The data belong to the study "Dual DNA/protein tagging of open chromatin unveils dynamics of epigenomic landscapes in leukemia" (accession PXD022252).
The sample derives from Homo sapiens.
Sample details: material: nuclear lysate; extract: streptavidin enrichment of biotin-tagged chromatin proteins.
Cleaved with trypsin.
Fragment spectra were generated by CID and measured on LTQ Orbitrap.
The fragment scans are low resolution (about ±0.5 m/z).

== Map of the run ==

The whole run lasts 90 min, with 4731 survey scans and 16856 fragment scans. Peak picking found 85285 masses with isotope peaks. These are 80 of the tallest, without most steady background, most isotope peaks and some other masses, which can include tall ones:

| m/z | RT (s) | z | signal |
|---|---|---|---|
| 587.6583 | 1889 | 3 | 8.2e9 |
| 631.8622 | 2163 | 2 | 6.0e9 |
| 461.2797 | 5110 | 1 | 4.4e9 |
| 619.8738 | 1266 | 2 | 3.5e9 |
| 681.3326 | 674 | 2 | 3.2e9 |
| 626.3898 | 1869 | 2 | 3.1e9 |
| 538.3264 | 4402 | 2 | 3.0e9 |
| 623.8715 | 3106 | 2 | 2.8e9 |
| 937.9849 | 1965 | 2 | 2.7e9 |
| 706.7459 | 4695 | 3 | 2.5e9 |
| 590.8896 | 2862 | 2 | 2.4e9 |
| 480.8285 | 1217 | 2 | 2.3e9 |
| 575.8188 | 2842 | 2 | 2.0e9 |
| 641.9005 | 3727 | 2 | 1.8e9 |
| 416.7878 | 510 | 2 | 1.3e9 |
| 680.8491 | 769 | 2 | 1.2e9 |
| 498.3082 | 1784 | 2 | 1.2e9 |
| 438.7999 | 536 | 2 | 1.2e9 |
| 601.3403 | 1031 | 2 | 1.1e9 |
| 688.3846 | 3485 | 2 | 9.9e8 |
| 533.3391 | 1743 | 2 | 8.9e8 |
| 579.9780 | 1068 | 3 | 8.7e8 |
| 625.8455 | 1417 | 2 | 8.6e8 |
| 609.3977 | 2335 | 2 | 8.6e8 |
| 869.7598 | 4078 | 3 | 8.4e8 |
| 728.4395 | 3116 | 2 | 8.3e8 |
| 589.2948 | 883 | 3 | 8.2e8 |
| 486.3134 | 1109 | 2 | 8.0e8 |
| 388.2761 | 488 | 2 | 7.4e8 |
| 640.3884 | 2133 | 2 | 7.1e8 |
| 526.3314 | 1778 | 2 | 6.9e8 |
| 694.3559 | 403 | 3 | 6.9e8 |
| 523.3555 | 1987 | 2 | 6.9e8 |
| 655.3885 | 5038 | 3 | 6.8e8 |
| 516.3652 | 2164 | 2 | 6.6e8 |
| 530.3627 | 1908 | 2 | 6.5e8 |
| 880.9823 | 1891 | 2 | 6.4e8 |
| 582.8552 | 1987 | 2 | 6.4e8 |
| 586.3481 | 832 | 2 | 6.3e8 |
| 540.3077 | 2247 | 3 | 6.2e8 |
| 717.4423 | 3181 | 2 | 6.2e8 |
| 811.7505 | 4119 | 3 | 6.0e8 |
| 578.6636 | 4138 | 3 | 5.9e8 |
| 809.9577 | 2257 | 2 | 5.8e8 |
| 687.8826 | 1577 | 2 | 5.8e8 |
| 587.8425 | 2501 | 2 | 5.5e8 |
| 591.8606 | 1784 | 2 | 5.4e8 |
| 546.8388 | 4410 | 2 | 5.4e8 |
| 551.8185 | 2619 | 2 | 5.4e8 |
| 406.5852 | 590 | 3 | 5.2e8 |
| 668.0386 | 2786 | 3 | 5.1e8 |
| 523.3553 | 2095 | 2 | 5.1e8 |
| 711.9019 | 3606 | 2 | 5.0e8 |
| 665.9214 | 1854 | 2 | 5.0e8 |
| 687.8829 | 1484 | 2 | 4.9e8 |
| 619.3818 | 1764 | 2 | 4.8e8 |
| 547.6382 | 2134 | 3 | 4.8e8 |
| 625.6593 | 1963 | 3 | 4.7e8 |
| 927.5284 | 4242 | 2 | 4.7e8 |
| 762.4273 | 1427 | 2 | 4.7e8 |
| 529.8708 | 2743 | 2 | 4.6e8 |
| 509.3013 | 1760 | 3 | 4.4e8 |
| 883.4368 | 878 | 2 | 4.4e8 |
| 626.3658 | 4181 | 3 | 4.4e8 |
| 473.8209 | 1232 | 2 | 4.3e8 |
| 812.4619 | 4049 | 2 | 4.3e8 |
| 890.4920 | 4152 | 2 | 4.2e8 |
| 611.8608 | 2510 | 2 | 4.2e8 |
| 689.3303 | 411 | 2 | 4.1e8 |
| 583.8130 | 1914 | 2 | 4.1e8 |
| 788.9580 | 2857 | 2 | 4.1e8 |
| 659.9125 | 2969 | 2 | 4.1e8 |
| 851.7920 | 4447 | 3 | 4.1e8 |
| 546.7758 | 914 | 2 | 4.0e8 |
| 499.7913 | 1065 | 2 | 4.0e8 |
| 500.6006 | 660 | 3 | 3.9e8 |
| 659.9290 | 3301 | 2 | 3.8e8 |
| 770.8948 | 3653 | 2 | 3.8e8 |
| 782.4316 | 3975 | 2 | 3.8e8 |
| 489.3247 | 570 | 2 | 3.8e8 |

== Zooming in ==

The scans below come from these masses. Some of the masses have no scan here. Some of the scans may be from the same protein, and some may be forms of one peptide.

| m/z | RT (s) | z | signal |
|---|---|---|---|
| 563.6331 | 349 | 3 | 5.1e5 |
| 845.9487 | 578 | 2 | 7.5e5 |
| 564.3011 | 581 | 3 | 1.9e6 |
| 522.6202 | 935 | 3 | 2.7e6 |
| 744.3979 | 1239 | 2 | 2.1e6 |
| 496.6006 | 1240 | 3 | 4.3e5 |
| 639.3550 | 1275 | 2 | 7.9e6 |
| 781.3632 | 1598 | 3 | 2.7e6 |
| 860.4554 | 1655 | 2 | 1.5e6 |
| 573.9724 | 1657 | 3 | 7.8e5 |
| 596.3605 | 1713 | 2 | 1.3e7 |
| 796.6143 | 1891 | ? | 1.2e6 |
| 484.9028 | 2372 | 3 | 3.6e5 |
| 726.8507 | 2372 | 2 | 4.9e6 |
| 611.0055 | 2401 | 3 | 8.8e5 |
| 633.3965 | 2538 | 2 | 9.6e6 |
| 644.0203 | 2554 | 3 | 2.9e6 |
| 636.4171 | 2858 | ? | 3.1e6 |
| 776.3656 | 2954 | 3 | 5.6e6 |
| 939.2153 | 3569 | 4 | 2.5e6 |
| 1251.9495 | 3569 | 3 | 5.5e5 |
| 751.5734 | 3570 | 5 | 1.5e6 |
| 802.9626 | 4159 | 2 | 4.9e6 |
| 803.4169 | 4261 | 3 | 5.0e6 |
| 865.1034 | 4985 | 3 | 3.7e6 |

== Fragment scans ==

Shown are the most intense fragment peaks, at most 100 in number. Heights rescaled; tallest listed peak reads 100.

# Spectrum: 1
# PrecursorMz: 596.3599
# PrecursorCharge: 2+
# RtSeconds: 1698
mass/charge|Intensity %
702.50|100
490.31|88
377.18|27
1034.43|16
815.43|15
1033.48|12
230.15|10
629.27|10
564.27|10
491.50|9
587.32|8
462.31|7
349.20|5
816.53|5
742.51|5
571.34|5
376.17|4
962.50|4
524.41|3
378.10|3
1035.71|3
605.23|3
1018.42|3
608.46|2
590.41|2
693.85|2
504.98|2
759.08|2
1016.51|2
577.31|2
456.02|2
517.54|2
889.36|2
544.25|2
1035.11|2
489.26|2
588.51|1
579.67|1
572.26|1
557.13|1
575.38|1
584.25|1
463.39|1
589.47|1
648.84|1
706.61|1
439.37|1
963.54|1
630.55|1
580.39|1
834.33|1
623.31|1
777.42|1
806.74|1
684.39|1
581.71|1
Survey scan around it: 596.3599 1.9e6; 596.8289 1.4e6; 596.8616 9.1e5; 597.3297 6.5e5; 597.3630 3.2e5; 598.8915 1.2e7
Shortlist:
1) [TMT6plex]-FLPDGGK[TMT6plex] (95%)
2) [TMT6plex]-M[Oxidation]IPASAK[TMT6plex] (5%)
Protein: Ribonuclease 3 (DROSHA, Q9NRR4)
Marked peaks for the first candidate: a1 at 349.20, y1 at 376.17, b1 at 377.18, b1+i at 378.10, a2 at 462.31, y3 or b2 at 490.31, y4 at 605.23, y5 at 702.50, y6 at 815.43

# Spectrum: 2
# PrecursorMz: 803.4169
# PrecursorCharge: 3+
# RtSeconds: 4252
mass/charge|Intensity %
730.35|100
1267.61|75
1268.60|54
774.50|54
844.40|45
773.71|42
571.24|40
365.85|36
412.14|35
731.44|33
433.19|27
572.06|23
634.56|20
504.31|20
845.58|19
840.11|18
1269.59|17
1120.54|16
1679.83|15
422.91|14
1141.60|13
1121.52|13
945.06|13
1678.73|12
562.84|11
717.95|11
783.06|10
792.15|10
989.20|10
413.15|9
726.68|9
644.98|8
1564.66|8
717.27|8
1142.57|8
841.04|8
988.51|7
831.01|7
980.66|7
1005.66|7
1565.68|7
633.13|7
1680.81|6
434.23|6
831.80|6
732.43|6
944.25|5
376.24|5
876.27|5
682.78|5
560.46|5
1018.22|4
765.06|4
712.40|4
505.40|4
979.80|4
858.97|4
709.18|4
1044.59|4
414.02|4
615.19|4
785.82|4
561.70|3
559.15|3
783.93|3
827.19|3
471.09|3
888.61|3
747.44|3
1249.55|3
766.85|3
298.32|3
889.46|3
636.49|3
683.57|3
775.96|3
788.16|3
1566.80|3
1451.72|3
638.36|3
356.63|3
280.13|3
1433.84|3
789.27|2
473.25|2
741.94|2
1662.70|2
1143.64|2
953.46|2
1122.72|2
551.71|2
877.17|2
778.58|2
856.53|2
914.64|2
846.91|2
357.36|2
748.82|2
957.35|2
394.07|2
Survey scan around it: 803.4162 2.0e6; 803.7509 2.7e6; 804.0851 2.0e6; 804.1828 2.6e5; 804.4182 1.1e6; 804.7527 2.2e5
Shortlist:
1) [TMT6plex]-LQFEEEDFPSLNPEAGK[TMT6plex] (99%)
Protein: Vasculin-like protein 1 (GPBP1L1, Q9HC44)
Marked peaks: y5^2 at 365.85, y1 at 376.24, y6^2 at 422.91, y2 at 433.19, y2+i at 434.23, y3 at 504.31, y3+i at 505.40, y9^2 at 571.24, b8^2 at 634.56, y10^2 at 644.98, b9^2 at 682.78, y5-H2O at 712.40, b10-H2O^2 at 717.27, b10^2 at 726.68, y5 at 730.35, y5+i at 731.44, b4 at 747.44, y12^2 at 766.85, b11-H2O^2 at 773.71, b11^2 at 783.06, b12^2 at 840.11, y6 at 844.40, y6+i at 845.58, y8 at 1044.59, b7 at 1120.54, b7+i at 1121.52, y9 at 1141.60, y9+i at 1142.57, b8-H2O at 1249.55, b8 at 1267.61, b8+i at 1268.60, b10 at 1451.72, b11 at 1564.66, b11+i at 1565.68, b12 at 1678.73

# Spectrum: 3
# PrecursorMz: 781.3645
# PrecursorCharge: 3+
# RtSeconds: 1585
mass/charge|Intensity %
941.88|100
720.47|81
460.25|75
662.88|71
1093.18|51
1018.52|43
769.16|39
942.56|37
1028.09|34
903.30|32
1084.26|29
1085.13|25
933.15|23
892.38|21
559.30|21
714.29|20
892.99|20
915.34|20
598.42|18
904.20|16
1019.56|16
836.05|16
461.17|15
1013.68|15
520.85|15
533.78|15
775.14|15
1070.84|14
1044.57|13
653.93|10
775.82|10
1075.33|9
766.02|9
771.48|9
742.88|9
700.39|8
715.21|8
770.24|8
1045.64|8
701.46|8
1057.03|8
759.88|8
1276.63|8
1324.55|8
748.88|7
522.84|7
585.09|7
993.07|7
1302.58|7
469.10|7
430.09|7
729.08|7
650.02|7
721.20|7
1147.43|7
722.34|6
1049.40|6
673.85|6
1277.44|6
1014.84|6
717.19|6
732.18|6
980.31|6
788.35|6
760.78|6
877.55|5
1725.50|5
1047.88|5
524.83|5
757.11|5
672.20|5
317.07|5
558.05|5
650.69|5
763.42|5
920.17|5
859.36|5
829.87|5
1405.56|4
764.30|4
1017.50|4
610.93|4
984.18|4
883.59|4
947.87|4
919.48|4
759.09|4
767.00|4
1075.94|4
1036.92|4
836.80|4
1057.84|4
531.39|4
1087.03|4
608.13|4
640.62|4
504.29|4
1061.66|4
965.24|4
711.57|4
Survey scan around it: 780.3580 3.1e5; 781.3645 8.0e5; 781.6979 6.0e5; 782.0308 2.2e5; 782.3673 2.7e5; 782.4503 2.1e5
Shortlist: unassigned

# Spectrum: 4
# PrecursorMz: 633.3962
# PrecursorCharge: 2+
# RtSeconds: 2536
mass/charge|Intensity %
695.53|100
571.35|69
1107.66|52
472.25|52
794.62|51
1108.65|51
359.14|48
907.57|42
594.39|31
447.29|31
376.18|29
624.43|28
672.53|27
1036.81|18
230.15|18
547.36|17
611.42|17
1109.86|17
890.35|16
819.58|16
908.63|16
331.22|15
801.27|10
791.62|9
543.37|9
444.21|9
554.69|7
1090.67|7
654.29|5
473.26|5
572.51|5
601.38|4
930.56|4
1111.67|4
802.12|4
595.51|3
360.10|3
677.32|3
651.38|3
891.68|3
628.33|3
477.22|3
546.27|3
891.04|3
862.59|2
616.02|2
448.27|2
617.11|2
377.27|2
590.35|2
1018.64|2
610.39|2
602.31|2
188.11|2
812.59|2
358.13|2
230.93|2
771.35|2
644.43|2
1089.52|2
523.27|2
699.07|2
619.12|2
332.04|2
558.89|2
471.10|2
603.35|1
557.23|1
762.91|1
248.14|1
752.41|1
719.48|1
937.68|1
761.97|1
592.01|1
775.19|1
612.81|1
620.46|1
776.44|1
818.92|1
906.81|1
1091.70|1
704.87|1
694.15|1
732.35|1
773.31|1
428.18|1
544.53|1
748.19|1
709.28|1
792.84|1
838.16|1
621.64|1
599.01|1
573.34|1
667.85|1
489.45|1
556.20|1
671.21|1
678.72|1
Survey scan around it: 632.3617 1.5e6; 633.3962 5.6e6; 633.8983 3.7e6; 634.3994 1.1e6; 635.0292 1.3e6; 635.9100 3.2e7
Shortlist:
1) [TMT6plex]-ELVTFAK[TMT6plex] (99%)
Protein: Protein timeless homolog (TIMELESS, Q9UNS1)
Marked peaks: a1 at 331.22, b1 at 359.14, b1+i at 360.10, y1 at 376.18, y1+i at 377.27, a2 at 444.21, y2 at 447.29, y2+i at 448.27, b2 at 472.25, b2+i at 473.26, a3 at 543.37, b3 at 571.35, b3+i at 572.51, y3 at 594.39, y3+i at 595.51, precursor-H2O^2 at 624.43, b4-H2O at 654.29, b4 at 672.53, y4-H2O at 677.32, y4 at 695.53, y5 at 794.62, b5-H2O at 801.27, b5-H2O+i at 802.12, b5 at 819.58, a6 at 862.59, b6 at 890.35, y6 at 907.57, y6+i at 908.63

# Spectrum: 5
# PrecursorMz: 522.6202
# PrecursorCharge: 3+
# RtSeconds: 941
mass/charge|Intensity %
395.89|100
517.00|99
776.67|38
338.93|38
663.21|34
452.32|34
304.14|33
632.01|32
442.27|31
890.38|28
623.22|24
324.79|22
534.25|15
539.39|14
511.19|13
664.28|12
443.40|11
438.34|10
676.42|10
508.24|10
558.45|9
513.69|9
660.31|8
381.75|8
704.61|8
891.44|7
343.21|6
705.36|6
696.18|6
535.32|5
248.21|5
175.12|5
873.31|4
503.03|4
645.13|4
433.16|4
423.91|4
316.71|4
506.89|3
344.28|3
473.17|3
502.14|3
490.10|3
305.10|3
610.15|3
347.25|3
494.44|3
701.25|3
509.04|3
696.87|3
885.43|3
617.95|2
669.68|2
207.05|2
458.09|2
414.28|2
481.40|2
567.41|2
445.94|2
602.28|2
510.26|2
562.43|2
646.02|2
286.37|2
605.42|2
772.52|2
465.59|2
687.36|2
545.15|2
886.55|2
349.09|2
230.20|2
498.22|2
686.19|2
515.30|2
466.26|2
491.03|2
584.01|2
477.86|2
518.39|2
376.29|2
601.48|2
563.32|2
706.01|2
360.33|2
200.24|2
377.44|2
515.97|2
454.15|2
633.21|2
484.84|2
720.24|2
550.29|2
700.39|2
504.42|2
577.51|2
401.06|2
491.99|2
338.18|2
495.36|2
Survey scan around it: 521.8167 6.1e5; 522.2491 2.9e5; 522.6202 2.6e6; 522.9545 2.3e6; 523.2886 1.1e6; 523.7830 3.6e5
Shortlist:
1) [TMT6plex]-LVPHNLETEER (99%)
Protein: Sister chromatid cohesion protein PDS5 homolog A (PDS5A, Q29RF7)
Marked peaks: y1 at 175.12, y2 at 304.14, b4^2 at 338.93, b1 at 343.21, b5^2 at 395.89, a2 at 414.28, y3 at 433.16, b2 at 442.27, b2+i at 443.40, b6^2 at 452.32, b7-NH3^2 or b7-H2O^2 at 508.24, y4 at 534.25, y4+i at 535.32, b3 at 539.39, b8-H2O^2 at 558.45, b8^2 at 567.41, b9^2 at 632.01, y5 at 663.21, y5+i at 664.28, b4 at 676.42, y7 at 890.38, y7+i at 891.44

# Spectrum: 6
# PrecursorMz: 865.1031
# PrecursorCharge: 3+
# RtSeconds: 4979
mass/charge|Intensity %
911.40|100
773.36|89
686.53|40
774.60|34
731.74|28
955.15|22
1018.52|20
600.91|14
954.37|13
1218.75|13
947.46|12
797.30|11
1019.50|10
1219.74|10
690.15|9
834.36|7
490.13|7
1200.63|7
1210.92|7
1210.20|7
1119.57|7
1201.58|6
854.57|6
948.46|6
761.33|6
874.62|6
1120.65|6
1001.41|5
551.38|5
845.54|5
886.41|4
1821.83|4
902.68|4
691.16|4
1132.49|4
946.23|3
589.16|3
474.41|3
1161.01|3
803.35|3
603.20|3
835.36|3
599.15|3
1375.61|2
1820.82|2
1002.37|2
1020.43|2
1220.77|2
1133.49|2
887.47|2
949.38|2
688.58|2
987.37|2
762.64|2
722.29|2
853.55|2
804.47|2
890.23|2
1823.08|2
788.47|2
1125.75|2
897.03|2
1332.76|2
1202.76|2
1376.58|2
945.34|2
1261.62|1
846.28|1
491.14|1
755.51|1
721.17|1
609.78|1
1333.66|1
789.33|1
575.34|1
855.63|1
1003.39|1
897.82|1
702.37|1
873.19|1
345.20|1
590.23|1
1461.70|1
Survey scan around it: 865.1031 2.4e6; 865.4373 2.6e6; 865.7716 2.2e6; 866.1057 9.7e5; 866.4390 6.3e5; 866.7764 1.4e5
Shortlist:
1) [TMT6plex]-AYQELLATVNEMDISPDEAVR (99%)
Protein: Protein timeless homolog (TIMELESS, Q9UNS1)
Marked peaks: y5 at 589.16, y5+i at 590.23, b9-H2O^2 at 600.91, y6 at 686.53, b11^2 at 731.74, y7 at 773.36, b12^2 at 797.30, b5 at 834.36, b5+i at 835.36, b13-H2O^2 at 845.54, b13^2 at 854.57, y8 at 886.41, y8+i at 887.47, b14^2 at 911.40, b6 at 947.46, b6+i at 948.46, b15^2 at 954.37, b7 at 1018.52, b7+i at 1019.50, b8 at 1119.57, b8+i at 1120.65, y10 at 1132.49, y10+i at 1133.49, b9-H2O at 1200.63, b20^2 at 1210.20, b9 at 1218.75, b9+i at 1219.74, y12 at 1375.61, y12+i at 1376.58, b11 at 1461.70, b14 at 1820.82

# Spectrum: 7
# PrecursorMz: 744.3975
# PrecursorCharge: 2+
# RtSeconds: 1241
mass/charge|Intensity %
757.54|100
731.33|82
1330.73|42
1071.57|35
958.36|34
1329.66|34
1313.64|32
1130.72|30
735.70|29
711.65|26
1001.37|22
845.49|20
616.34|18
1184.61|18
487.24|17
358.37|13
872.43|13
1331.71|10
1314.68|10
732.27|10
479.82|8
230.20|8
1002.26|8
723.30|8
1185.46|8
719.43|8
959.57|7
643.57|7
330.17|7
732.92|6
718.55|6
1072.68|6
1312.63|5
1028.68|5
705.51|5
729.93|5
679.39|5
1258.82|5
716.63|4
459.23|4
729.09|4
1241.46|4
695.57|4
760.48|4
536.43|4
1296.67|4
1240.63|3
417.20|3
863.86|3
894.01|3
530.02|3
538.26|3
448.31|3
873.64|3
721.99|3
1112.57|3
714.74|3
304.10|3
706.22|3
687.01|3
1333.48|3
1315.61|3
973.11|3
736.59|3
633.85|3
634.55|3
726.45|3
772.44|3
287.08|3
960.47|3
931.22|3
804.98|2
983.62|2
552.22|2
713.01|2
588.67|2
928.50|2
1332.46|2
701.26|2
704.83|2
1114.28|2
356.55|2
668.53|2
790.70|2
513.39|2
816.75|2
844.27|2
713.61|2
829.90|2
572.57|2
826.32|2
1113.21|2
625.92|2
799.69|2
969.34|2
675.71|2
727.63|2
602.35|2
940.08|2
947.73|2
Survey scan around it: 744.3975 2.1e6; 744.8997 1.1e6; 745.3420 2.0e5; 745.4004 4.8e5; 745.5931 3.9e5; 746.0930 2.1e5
Shortlist:
1) [TMT6plex]-QEEDNLLIER (99%)
Protein: Protein timeless homolog (TIMELESS, Q9UNS1)
Marked peaks: y2-NH3 at 287.08, y2 at 304.10, a1 at 330.17, b1 at 358.37, y3 at 417.20, a2 at 459.23, b2 at 487.24, y4-NH3 at 513.39, b3 at 616.34, b4 at 731.33, b4+i at 732.27, precursor-H2O^2 at 735.70, y6 at 757.54, b5 at 845.49, y7 at 872.43, b6 at 958.36, y8 at 1001.37, y8+i at 1002.26, b7 at 1071.57, b7+i at 1072.68, y9-H2O at 1112.57, y9 at 1130.72, b8 at 1184.61, b8+i at 1185.46, b9-NH3 at 1296.67, b9 at 1313.64, b9+i at 1314.68

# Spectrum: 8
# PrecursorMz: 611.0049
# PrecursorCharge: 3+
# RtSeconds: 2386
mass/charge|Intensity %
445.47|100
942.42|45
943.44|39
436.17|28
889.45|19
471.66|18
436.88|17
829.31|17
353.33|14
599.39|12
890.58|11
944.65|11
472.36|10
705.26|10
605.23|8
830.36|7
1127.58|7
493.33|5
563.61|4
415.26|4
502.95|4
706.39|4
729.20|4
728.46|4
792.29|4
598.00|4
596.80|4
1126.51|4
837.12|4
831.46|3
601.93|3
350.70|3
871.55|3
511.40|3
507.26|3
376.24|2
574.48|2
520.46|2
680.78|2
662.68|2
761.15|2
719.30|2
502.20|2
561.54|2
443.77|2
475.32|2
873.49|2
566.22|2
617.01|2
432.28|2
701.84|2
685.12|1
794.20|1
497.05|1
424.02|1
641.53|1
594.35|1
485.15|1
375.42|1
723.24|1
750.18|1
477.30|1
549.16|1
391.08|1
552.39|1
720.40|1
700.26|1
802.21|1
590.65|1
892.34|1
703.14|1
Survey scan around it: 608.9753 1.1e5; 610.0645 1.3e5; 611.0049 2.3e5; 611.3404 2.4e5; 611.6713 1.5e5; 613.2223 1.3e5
Shortlist:
1) [TMT6plex]-QNEVEIPSPTMK[TMT6plex] (99%)
Protein: 3',5'-cyclic-AMP phosphodiesterase 4A (PDE4A, P27815)
Marked peaks: y4^2 at 353.33, y1 at 376.24, y6-H2O^2 at 436.17, y6^2 at 445.47, b6^2 at 471.66, y2 at 507.26, b7-H2O^2 at 511.40, b7^2 at 520.46, precursor-H2O^3 at 605.23, y4 at 705.26, y4+i at 706.39, y5 at 792.29, b5 at 829.31, b5+i at 830.36, y6 at 889.45, y6+i at 890.58, b6 at 942.42, b8 at 1126.51

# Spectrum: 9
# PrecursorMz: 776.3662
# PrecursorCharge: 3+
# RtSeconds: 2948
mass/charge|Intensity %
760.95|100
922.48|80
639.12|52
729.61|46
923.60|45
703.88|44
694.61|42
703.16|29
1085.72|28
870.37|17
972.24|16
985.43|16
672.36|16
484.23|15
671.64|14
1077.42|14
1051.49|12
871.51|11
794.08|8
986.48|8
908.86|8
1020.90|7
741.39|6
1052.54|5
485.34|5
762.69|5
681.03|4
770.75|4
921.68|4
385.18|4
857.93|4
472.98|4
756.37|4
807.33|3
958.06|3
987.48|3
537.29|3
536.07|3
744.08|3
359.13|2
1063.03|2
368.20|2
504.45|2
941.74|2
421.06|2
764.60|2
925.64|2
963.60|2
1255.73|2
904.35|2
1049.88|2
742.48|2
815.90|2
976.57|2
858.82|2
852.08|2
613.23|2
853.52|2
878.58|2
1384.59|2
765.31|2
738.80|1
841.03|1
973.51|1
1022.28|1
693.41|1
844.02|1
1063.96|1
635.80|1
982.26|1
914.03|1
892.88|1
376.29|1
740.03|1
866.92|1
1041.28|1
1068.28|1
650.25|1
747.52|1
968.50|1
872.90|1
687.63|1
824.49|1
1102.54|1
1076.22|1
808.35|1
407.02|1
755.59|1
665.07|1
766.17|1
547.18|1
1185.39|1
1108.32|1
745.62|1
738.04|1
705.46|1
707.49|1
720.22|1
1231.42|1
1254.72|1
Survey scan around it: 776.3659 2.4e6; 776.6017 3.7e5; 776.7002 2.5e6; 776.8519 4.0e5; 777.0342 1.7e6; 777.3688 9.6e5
Shortlist:
1) [TMT6plex]-ESTFLDEGPDDEQEVPLR and a sodium ion in place of a proton (+21.982 Da), position not fixed by the fragments (85%)
2) another sequence or form (15%)
Protein: Microtubule-associated protein 1A (MAP1A, P78559)
Marked peaks: b1 at 359.13, y3-NH3 at 368.20, y3 at 385.18, y4 at 484.23, y4+i at 485.34, y8^2 at 504.45, y11^2 at 639.12, b4 or y12-H2O^2 at 694.61, y12^2 at 703.16, b11^2 at 729.61, y6 at 741.39, y6+i at 742.48, y13^2 at 760.95, b12^2 at 794.08, b5 at 807.33, b5+i at 808.35, b13^2 at 857.93, y7 at 870.37, y7+i at 871.51, b6 or b14^2 at 922.48, y16^2 at 941.74, b15^2 at 972.24, y17^2 at 985.43, b7 at 1051.49, b7+i at 1052.54, b17^2 at 1077.42

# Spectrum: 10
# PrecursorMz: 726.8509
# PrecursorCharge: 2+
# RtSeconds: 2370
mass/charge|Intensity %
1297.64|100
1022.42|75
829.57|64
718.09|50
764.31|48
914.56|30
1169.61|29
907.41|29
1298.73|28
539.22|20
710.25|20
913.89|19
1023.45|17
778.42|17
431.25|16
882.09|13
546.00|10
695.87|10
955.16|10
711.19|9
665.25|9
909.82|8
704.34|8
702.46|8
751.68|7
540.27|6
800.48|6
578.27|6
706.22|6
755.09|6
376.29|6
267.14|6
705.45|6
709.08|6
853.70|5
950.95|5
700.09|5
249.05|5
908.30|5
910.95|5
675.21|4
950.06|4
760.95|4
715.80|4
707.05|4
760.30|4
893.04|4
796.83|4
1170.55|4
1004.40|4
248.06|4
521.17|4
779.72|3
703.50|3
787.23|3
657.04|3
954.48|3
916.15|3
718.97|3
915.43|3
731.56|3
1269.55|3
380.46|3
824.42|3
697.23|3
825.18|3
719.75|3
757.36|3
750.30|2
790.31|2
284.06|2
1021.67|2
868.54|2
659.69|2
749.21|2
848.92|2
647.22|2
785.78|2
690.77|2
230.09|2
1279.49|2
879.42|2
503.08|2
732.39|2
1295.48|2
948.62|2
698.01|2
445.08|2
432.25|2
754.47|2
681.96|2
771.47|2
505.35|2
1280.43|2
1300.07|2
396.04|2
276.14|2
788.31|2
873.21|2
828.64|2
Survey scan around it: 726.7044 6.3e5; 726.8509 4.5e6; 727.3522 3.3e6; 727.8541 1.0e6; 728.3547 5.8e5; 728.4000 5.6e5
Shortlist:
1) [TMT6plex]-SNFSLEDFQH (99%)
Protein: 3-keto-steroid reductase/17-beta-hydroxysteroid dehydrogenase 7 (HSD17B7, P56937)
Marked peaks: y2-NH3 at 267.14, y2 at 284.06, b2 or y3 at 431.25, y4 at 546.00, b3 at 578.27, b4-H2O at 647.22, b4 at 665.25, y5 at 675.21, precursor-H2O^2 at 718.09, b5-H2O at 760.30, b5 at 778.42, b6 at 907.41, b6+i at 908.30, y8 at 1022.42, y8+i at 1023.45, b8 at 1169.61, b8+i at 1170.55, b9 at 1297.64, b9+i at 1298.73

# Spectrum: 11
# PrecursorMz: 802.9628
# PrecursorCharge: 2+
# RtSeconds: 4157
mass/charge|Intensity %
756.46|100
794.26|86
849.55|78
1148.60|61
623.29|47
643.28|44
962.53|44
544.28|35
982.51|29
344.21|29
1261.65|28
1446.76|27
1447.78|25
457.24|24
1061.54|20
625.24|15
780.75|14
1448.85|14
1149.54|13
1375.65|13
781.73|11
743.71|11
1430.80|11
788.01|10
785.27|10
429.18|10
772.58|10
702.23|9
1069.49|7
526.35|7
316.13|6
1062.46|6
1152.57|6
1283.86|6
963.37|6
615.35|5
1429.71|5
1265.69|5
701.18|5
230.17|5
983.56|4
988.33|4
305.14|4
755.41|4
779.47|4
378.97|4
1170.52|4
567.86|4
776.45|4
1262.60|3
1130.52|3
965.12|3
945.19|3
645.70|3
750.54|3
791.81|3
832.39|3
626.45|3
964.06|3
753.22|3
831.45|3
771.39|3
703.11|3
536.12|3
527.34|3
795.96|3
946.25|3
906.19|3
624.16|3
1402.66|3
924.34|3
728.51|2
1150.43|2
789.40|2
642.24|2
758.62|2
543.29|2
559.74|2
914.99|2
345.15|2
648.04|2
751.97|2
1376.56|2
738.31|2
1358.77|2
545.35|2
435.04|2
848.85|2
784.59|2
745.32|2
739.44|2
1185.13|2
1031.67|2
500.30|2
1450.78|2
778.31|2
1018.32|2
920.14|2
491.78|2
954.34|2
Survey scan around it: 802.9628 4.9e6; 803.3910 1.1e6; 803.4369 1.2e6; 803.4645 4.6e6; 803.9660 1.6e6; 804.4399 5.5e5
Shortlist:
1) [TMT6plex]-NLSVLPESTLFR (99%)
Protein: DNA replication ATP-dependent helicase/nuclease DNA2 (DNA2, P51530)
Marked peaks: y2-NH3 at 305.14, a1 at 316.13, b1 at 344.21, a2 at 429.18, b2 at 457.24, b3-H2O at 526.35, b3 at 544.28, b3+i at 545.35, a4 at 615.35, y5 at 623.29, y5+i at 624.16, b4-H2O at 625.24, b4 at 643.28, a5 at 728.51, b5 at 756.46, precursor-H2O^2 at 794.26, y7-H2O at 831.45, y7-NH3 at 832.39, y7 at 849.55, y8 at 962.53, y8+i at 963.37, b7 at 982.51, b7+i at 983.56, y9 at 1061.54, y9+i at 1062.46, b8 at 1069.49, y10-H2O at 1130.52, y10 at 1148.60, y10+i at 1149.54, b9-H2O at 1152.57, b9 at 1170.52, y11 at 1261.65, y11+i at 1262.60, b10-H2O at 1265.69, b11 at 1430.80

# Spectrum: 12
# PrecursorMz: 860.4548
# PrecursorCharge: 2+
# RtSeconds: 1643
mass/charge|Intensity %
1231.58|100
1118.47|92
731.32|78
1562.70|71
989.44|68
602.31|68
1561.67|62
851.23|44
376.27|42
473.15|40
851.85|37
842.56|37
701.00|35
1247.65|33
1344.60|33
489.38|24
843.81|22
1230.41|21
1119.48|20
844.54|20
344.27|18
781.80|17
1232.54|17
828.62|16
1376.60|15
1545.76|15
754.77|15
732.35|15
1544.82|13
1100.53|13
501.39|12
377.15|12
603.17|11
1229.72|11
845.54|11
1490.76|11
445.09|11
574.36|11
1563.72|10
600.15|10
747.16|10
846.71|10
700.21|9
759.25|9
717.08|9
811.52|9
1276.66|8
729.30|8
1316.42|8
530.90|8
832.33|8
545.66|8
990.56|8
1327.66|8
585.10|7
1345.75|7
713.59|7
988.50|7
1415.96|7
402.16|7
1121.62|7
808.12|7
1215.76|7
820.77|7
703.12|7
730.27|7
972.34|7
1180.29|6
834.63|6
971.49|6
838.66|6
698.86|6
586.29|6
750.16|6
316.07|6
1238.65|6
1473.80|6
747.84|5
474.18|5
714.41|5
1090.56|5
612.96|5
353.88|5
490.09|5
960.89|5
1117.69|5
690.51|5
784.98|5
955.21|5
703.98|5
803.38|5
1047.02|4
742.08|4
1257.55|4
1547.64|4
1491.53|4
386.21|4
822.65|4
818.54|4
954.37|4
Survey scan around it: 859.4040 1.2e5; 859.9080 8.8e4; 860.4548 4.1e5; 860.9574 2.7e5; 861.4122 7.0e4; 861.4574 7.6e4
Shortlist:
1) [TMT6plex]-NEEEEEELLK[TMT6plex] (99%)
Protein: Ribonuclease 3 (DROSHA, Q9NRR4)
Marked peaks: b1 at 344.27, y1 at 376.27, y1+i at 377.15, b2 at 473.15, b2+i at 474.18, y2 at 489.38, a3 at 574.36, b3 at 602.31, b3+i at 603.17, b4 at 731.32, b4+i at 732.35, a5 at 832.33, precursor-H2O^2 at 851.23, b6-NH3 at 972.34, b6 or y6 at 989.44, a7 at 1090.56, b7-H2O or y7-H2O at 1100.53, b7 or y7 at 1118.47, y8-H2O at 1229.72, b8 at 1231.58, b8+i at 1232.54, y8 at 1247.65, b9-NH3 at 1327.66, b9 at 1344.60, b9+i at 1345.75, y9 at 1376.60

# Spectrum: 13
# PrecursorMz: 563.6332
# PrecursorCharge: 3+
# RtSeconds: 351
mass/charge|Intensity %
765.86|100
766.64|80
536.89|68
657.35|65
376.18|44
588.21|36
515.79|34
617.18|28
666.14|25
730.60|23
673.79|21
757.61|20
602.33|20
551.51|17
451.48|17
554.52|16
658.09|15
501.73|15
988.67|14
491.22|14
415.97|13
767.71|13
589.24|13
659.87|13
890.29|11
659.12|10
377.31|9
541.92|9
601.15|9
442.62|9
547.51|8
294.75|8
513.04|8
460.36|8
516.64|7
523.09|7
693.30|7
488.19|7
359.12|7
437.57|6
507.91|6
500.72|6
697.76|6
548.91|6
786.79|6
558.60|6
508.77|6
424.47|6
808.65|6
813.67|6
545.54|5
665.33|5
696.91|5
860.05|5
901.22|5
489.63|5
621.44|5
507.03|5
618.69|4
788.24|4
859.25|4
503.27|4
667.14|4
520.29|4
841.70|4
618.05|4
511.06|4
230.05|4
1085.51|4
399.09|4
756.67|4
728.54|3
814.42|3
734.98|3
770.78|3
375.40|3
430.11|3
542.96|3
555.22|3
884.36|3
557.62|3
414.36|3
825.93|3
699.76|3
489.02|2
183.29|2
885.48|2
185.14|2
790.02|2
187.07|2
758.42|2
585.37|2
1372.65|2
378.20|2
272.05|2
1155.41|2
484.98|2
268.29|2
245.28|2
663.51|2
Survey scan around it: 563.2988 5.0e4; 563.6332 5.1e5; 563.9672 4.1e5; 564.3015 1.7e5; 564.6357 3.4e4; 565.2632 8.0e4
Shortlist:
1) [TMT6plex]-EEEGRAEAPDK[TMT6plex] (99%)
Protein: Microtubule-associated protein 1A (MAP1A, P78559)
Marked peaks: b1 at 359.12, y1 at 376.18, y1+i at 377.31, b5^2 at 415.97, b6-NH3^2 or b6-H2O^2 at 442.62, b6^2 at 451.48, b2 at 488.19, b2+i at 489.02, y2 at 491.22, b7^2 at 515.79, y8^2 at 536.89, b8^2 at 551.51, y3 at 588.21, y9^2 at 601.15, b3 at 617.18, b3+i at 618.05, b10^2 at 657.35, y10^2 at 666.14, b6-NH3 at 884.36

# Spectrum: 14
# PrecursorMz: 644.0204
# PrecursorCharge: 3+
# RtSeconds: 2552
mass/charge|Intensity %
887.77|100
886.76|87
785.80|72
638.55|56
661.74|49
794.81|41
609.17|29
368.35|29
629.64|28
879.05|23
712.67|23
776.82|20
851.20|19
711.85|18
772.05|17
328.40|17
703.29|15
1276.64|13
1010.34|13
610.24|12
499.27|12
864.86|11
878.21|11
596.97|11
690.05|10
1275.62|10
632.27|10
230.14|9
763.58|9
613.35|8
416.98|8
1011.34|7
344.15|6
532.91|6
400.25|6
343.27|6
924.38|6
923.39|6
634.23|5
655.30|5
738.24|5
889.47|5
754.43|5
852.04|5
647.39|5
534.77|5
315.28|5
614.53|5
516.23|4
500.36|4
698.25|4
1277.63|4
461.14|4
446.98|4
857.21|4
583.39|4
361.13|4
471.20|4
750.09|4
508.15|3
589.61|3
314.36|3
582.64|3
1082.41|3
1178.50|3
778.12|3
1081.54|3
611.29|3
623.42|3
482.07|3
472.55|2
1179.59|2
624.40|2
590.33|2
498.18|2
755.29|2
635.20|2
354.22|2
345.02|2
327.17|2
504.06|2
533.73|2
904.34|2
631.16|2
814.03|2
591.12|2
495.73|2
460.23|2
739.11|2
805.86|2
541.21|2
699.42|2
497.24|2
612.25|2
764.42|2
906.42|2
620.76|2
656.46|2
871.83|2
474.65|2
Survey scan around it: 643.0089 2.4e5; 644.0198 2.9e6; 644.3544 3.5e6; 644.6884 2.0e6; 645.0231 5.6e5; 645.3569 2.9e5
Shortlist:
1) [TMT6plex]-LGVRPPASGQETFWR (99%)
Protein: Protein timeless homolog (TIMELESS, Q9UNS1)
Marked peaks: b4^2 at 328.40, y2 at 361.13, b2 at 400.25, a3 at 471.20, b3 at 499.27, b3+i at 500.36, y3 at 508.15, b10^2 at 596.97, y4 at 609.17, y4+i at 610.24, y11^2 at 638.55, b4 at 655.30, b4+i at 656.46, b11^2 at 661.74, b12-NH3^2 or b12-H2O^2 at 703.29, b12^2 at 711.85, y5 at 738.24, y5+i at 739.11, b13-NH3^2 or b13-H2O^2 at 776.82, b13^2 at 785.80, y14^2 at 794.81, b14^2 at 878.21, y7 at 923.39, y8 at 1010.34, y8+i at 1011.34, y9 at 1081.54, y10 at 1178.50, y10+i at 1179.59, y11 at 1275.62

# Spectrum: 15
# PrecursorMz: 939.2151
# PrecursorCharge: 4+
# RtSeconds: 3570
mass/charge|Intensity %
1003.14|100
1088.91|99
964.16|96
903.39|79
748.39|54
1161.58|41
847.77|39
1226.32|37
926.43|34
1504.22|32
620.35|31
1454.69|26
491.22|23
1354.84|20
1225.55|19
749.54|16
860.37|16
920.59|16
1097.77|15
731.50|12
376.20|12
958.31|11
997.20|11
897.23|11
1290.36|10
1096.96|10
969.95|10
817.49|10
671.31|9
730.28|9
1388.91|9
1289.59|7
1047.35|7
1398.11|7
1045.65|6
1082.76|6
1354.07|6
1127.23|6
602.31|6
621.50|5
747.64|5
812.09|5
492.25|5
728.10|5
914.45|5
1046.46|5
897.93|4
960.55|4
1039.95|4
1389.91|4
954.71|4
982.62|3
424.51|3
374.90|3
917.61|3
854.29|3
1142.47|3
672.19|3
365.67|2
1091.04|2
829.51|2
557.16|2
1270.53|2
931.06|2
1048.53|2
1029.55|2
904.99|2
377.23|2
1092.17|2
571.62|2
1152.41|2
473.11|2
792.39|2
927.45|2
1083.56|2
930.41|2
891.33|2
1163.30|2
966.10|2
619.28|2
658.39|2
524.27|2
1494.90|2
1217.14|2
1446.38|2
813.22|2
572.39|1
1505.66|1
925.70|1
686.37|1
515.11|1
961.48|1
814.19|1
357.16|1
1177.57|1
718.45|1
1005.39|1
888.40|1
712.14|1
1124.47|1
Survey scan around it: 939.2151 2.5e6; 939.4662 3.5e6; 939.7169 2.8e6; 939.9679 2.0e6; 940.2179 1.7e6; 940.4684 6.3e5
Shortlist:
1) [TMT6plex]-DEALEQNIQALEENHQTQEQESLVQEDK[TMT6plex] (99%)
Protein: Microtubule-associated protein 1A (MAP1A, P78559)
Marked peaks: y4^2 at 374.90, y1 at 376.20, y1+i at 377.23, y2 at 491.22, y2+i at 492.25, y3-H2O at 602.31, y3 at 620.35, y3+i at 621.50, b10^2 at 671.31, y4-H2O at 730.28, y4 at 748.39, y4+i at 749.54, y5-H2O at 829.51, b14-H2O^2 at 904.99, y6 at 960.55, y6+i at 961.48, y14^2 at 964.16, b15^2 at 982.62, b17^2 at 1096.96, b8 at 1142.47, b19^2 at 1225.55, b9 at 1270.53, b20^2 at 1289.59, b22-H2O^2 or b22-NH3^2 at 1388.91, b22^2 at 1398.11, b11 at 1454.69, b24^2 at 1504.22

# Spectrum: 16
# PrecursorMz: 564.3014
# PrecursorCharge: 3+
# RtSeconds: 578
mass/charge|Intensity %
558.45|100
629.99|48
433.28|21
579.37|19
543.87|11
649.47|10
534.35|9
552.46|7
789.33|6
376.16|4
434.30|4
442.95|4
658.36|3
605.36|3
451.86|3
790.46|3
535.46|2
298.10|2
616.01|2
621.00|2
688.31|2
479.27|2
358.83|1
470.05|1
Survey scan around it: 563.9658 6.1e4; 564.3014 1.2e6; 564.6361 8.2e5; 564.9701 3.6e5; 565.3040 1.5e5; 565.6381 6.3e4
Shortlist:
1) [TMT6plex]-EEAETPAEATGK[TMT6plex] (99%)
Protein: Protein KRI1 homolog (KRI1, Q8N9T8)
Marked peaks: y1 at 376.16, y2 at 433.28, y2+i at 434.30, y7^2 at 451.86, y3 at 534.35, y3+i at 535.46, b8^2 at 543.87, precursor-H2O^3 at 558.45, b9^2 at 579.37, y4 at 605.36, b10^2 at 629.99, b11-H2O^2 at 649.47, b4 at 688.31, b5 at 789.33, b5+i at 790.46

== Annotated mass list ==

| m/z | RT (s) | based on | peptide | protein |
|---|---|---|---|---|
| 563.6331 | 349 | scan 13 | [TMT6plex]-EEEGRAEAPDK[TMT6plex] | MAP1A |
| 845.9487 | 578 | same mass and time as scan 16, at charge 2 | [TMT6plex]-EEAETPAEATGK[TMT6plex] | KRI1 |
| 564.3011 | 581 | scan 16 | [TMT6plex]-EEAETPAEATGK[TMT6plex] | KRI1 |
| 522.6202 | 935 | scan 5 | [TMT6plex]-LVPHNLETEER | PDS5A |
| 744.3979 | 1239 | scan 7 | [TMT6plex]-QEEDNLLIER | TIMELESS |
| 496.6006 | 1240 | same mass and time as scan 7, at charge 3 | [TMT6plex]-QEEDNLLIER | TIMELESS |
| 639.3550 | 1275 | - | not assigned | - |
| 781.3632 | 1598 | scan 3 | not assigned | - |
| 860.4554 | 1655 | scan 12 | [TMT6plex]-NEEEEEELLK[TMT6plex] | DROSHA |
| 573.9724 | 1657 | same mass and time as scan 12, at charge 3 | [TMT6plex]-NEEEEEELLK[TMT6plex] | DROSHA |
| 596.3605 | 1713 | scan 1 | [TMT6plex]-FLPDGGK[TMT6plex] | DROSHA |
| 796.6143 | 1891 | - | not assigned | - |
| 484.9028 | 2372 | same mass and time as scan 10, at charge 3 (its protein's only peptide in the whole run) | [TMT6plex]-SNFSLEDFQH | HSD17B7 (rests on one peptide) |
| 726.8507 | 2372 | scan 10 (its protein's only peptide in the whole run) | [TMT6plex]-SNFSLEDFQH | HSD17B7 (rests on one peptide) |
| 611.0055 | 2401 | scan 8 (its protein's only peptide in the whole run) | [TMT6plex]-QNEVEIPSPTMK[TMT6plex] | PDE4A (rests on one peptide) |
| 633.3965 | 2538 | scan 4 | [TMT6plex]-ELVTFAK[TMT6plex] | TIMELESS |
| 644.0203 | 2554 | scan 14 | [TMT6plex]-LGVRPPASGQETFWR | TIMELESS |
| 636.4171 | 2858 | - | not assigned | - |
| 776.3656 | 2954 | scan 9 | [TMT6plex]-ESTFLDEGPDDEQEVPLR plus a sodium ion in place of a proton (+21.982 Da), site not determined | MAP1A |
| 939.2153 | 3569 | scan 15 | [TMT6plex]-DEALEQNIQALEENHQTQEQESLVQEDK[TMT6plex] | MAP1A |
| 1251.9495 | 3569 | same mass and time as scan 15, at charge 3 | [TMT6plex]-DEALEQNIQALEENHQTQEQESLVQEDK[TMT6plex] | MAP1A |
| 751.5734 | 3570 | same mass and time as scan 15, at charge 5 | [TMT6plex]-DEALEQNIQALEENHQTQEQESLVQEDK[TMT6plex] | MAP1A |
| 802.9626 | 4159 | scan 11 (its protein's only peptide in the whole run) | [TMT6plex]-NLSVLPESTLFR | DNA2 (rests on one peptide) |
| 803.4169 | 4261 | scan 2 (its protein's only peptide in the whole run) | [TMT6plex]-LQFEEEDFPSLNPEAGK[TMT6plex] | GPBP1L1 (rests on one peptide) |
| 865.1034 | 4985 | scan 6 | [TMT6plex]-AYQELLATVNEMDISPDEAVR | TIMELESS |

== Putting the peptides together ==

- Scans 1 and 12: 2 peptides of Ribonuclease 3 (DROSHA, Q9NRR4). These scans cover residues 400-409 and 688-694 of its 1374 residues.
- Scans 4, 6, 7 and 14: 4 peptides of Protein timeless homolog (TIMELESS, Q9UNS1). These scans cover residues 149-158, 442-462, 765-771 and 1067-1081 of its 1208 residues.
- Scans 9, 13 and 15: 3 peptides of Microtubule-associated protein 1A (MAP1A, P78559). These scans cover residues 1562-1589, 1726-1743 and 1917-1927 of its 2803 residues.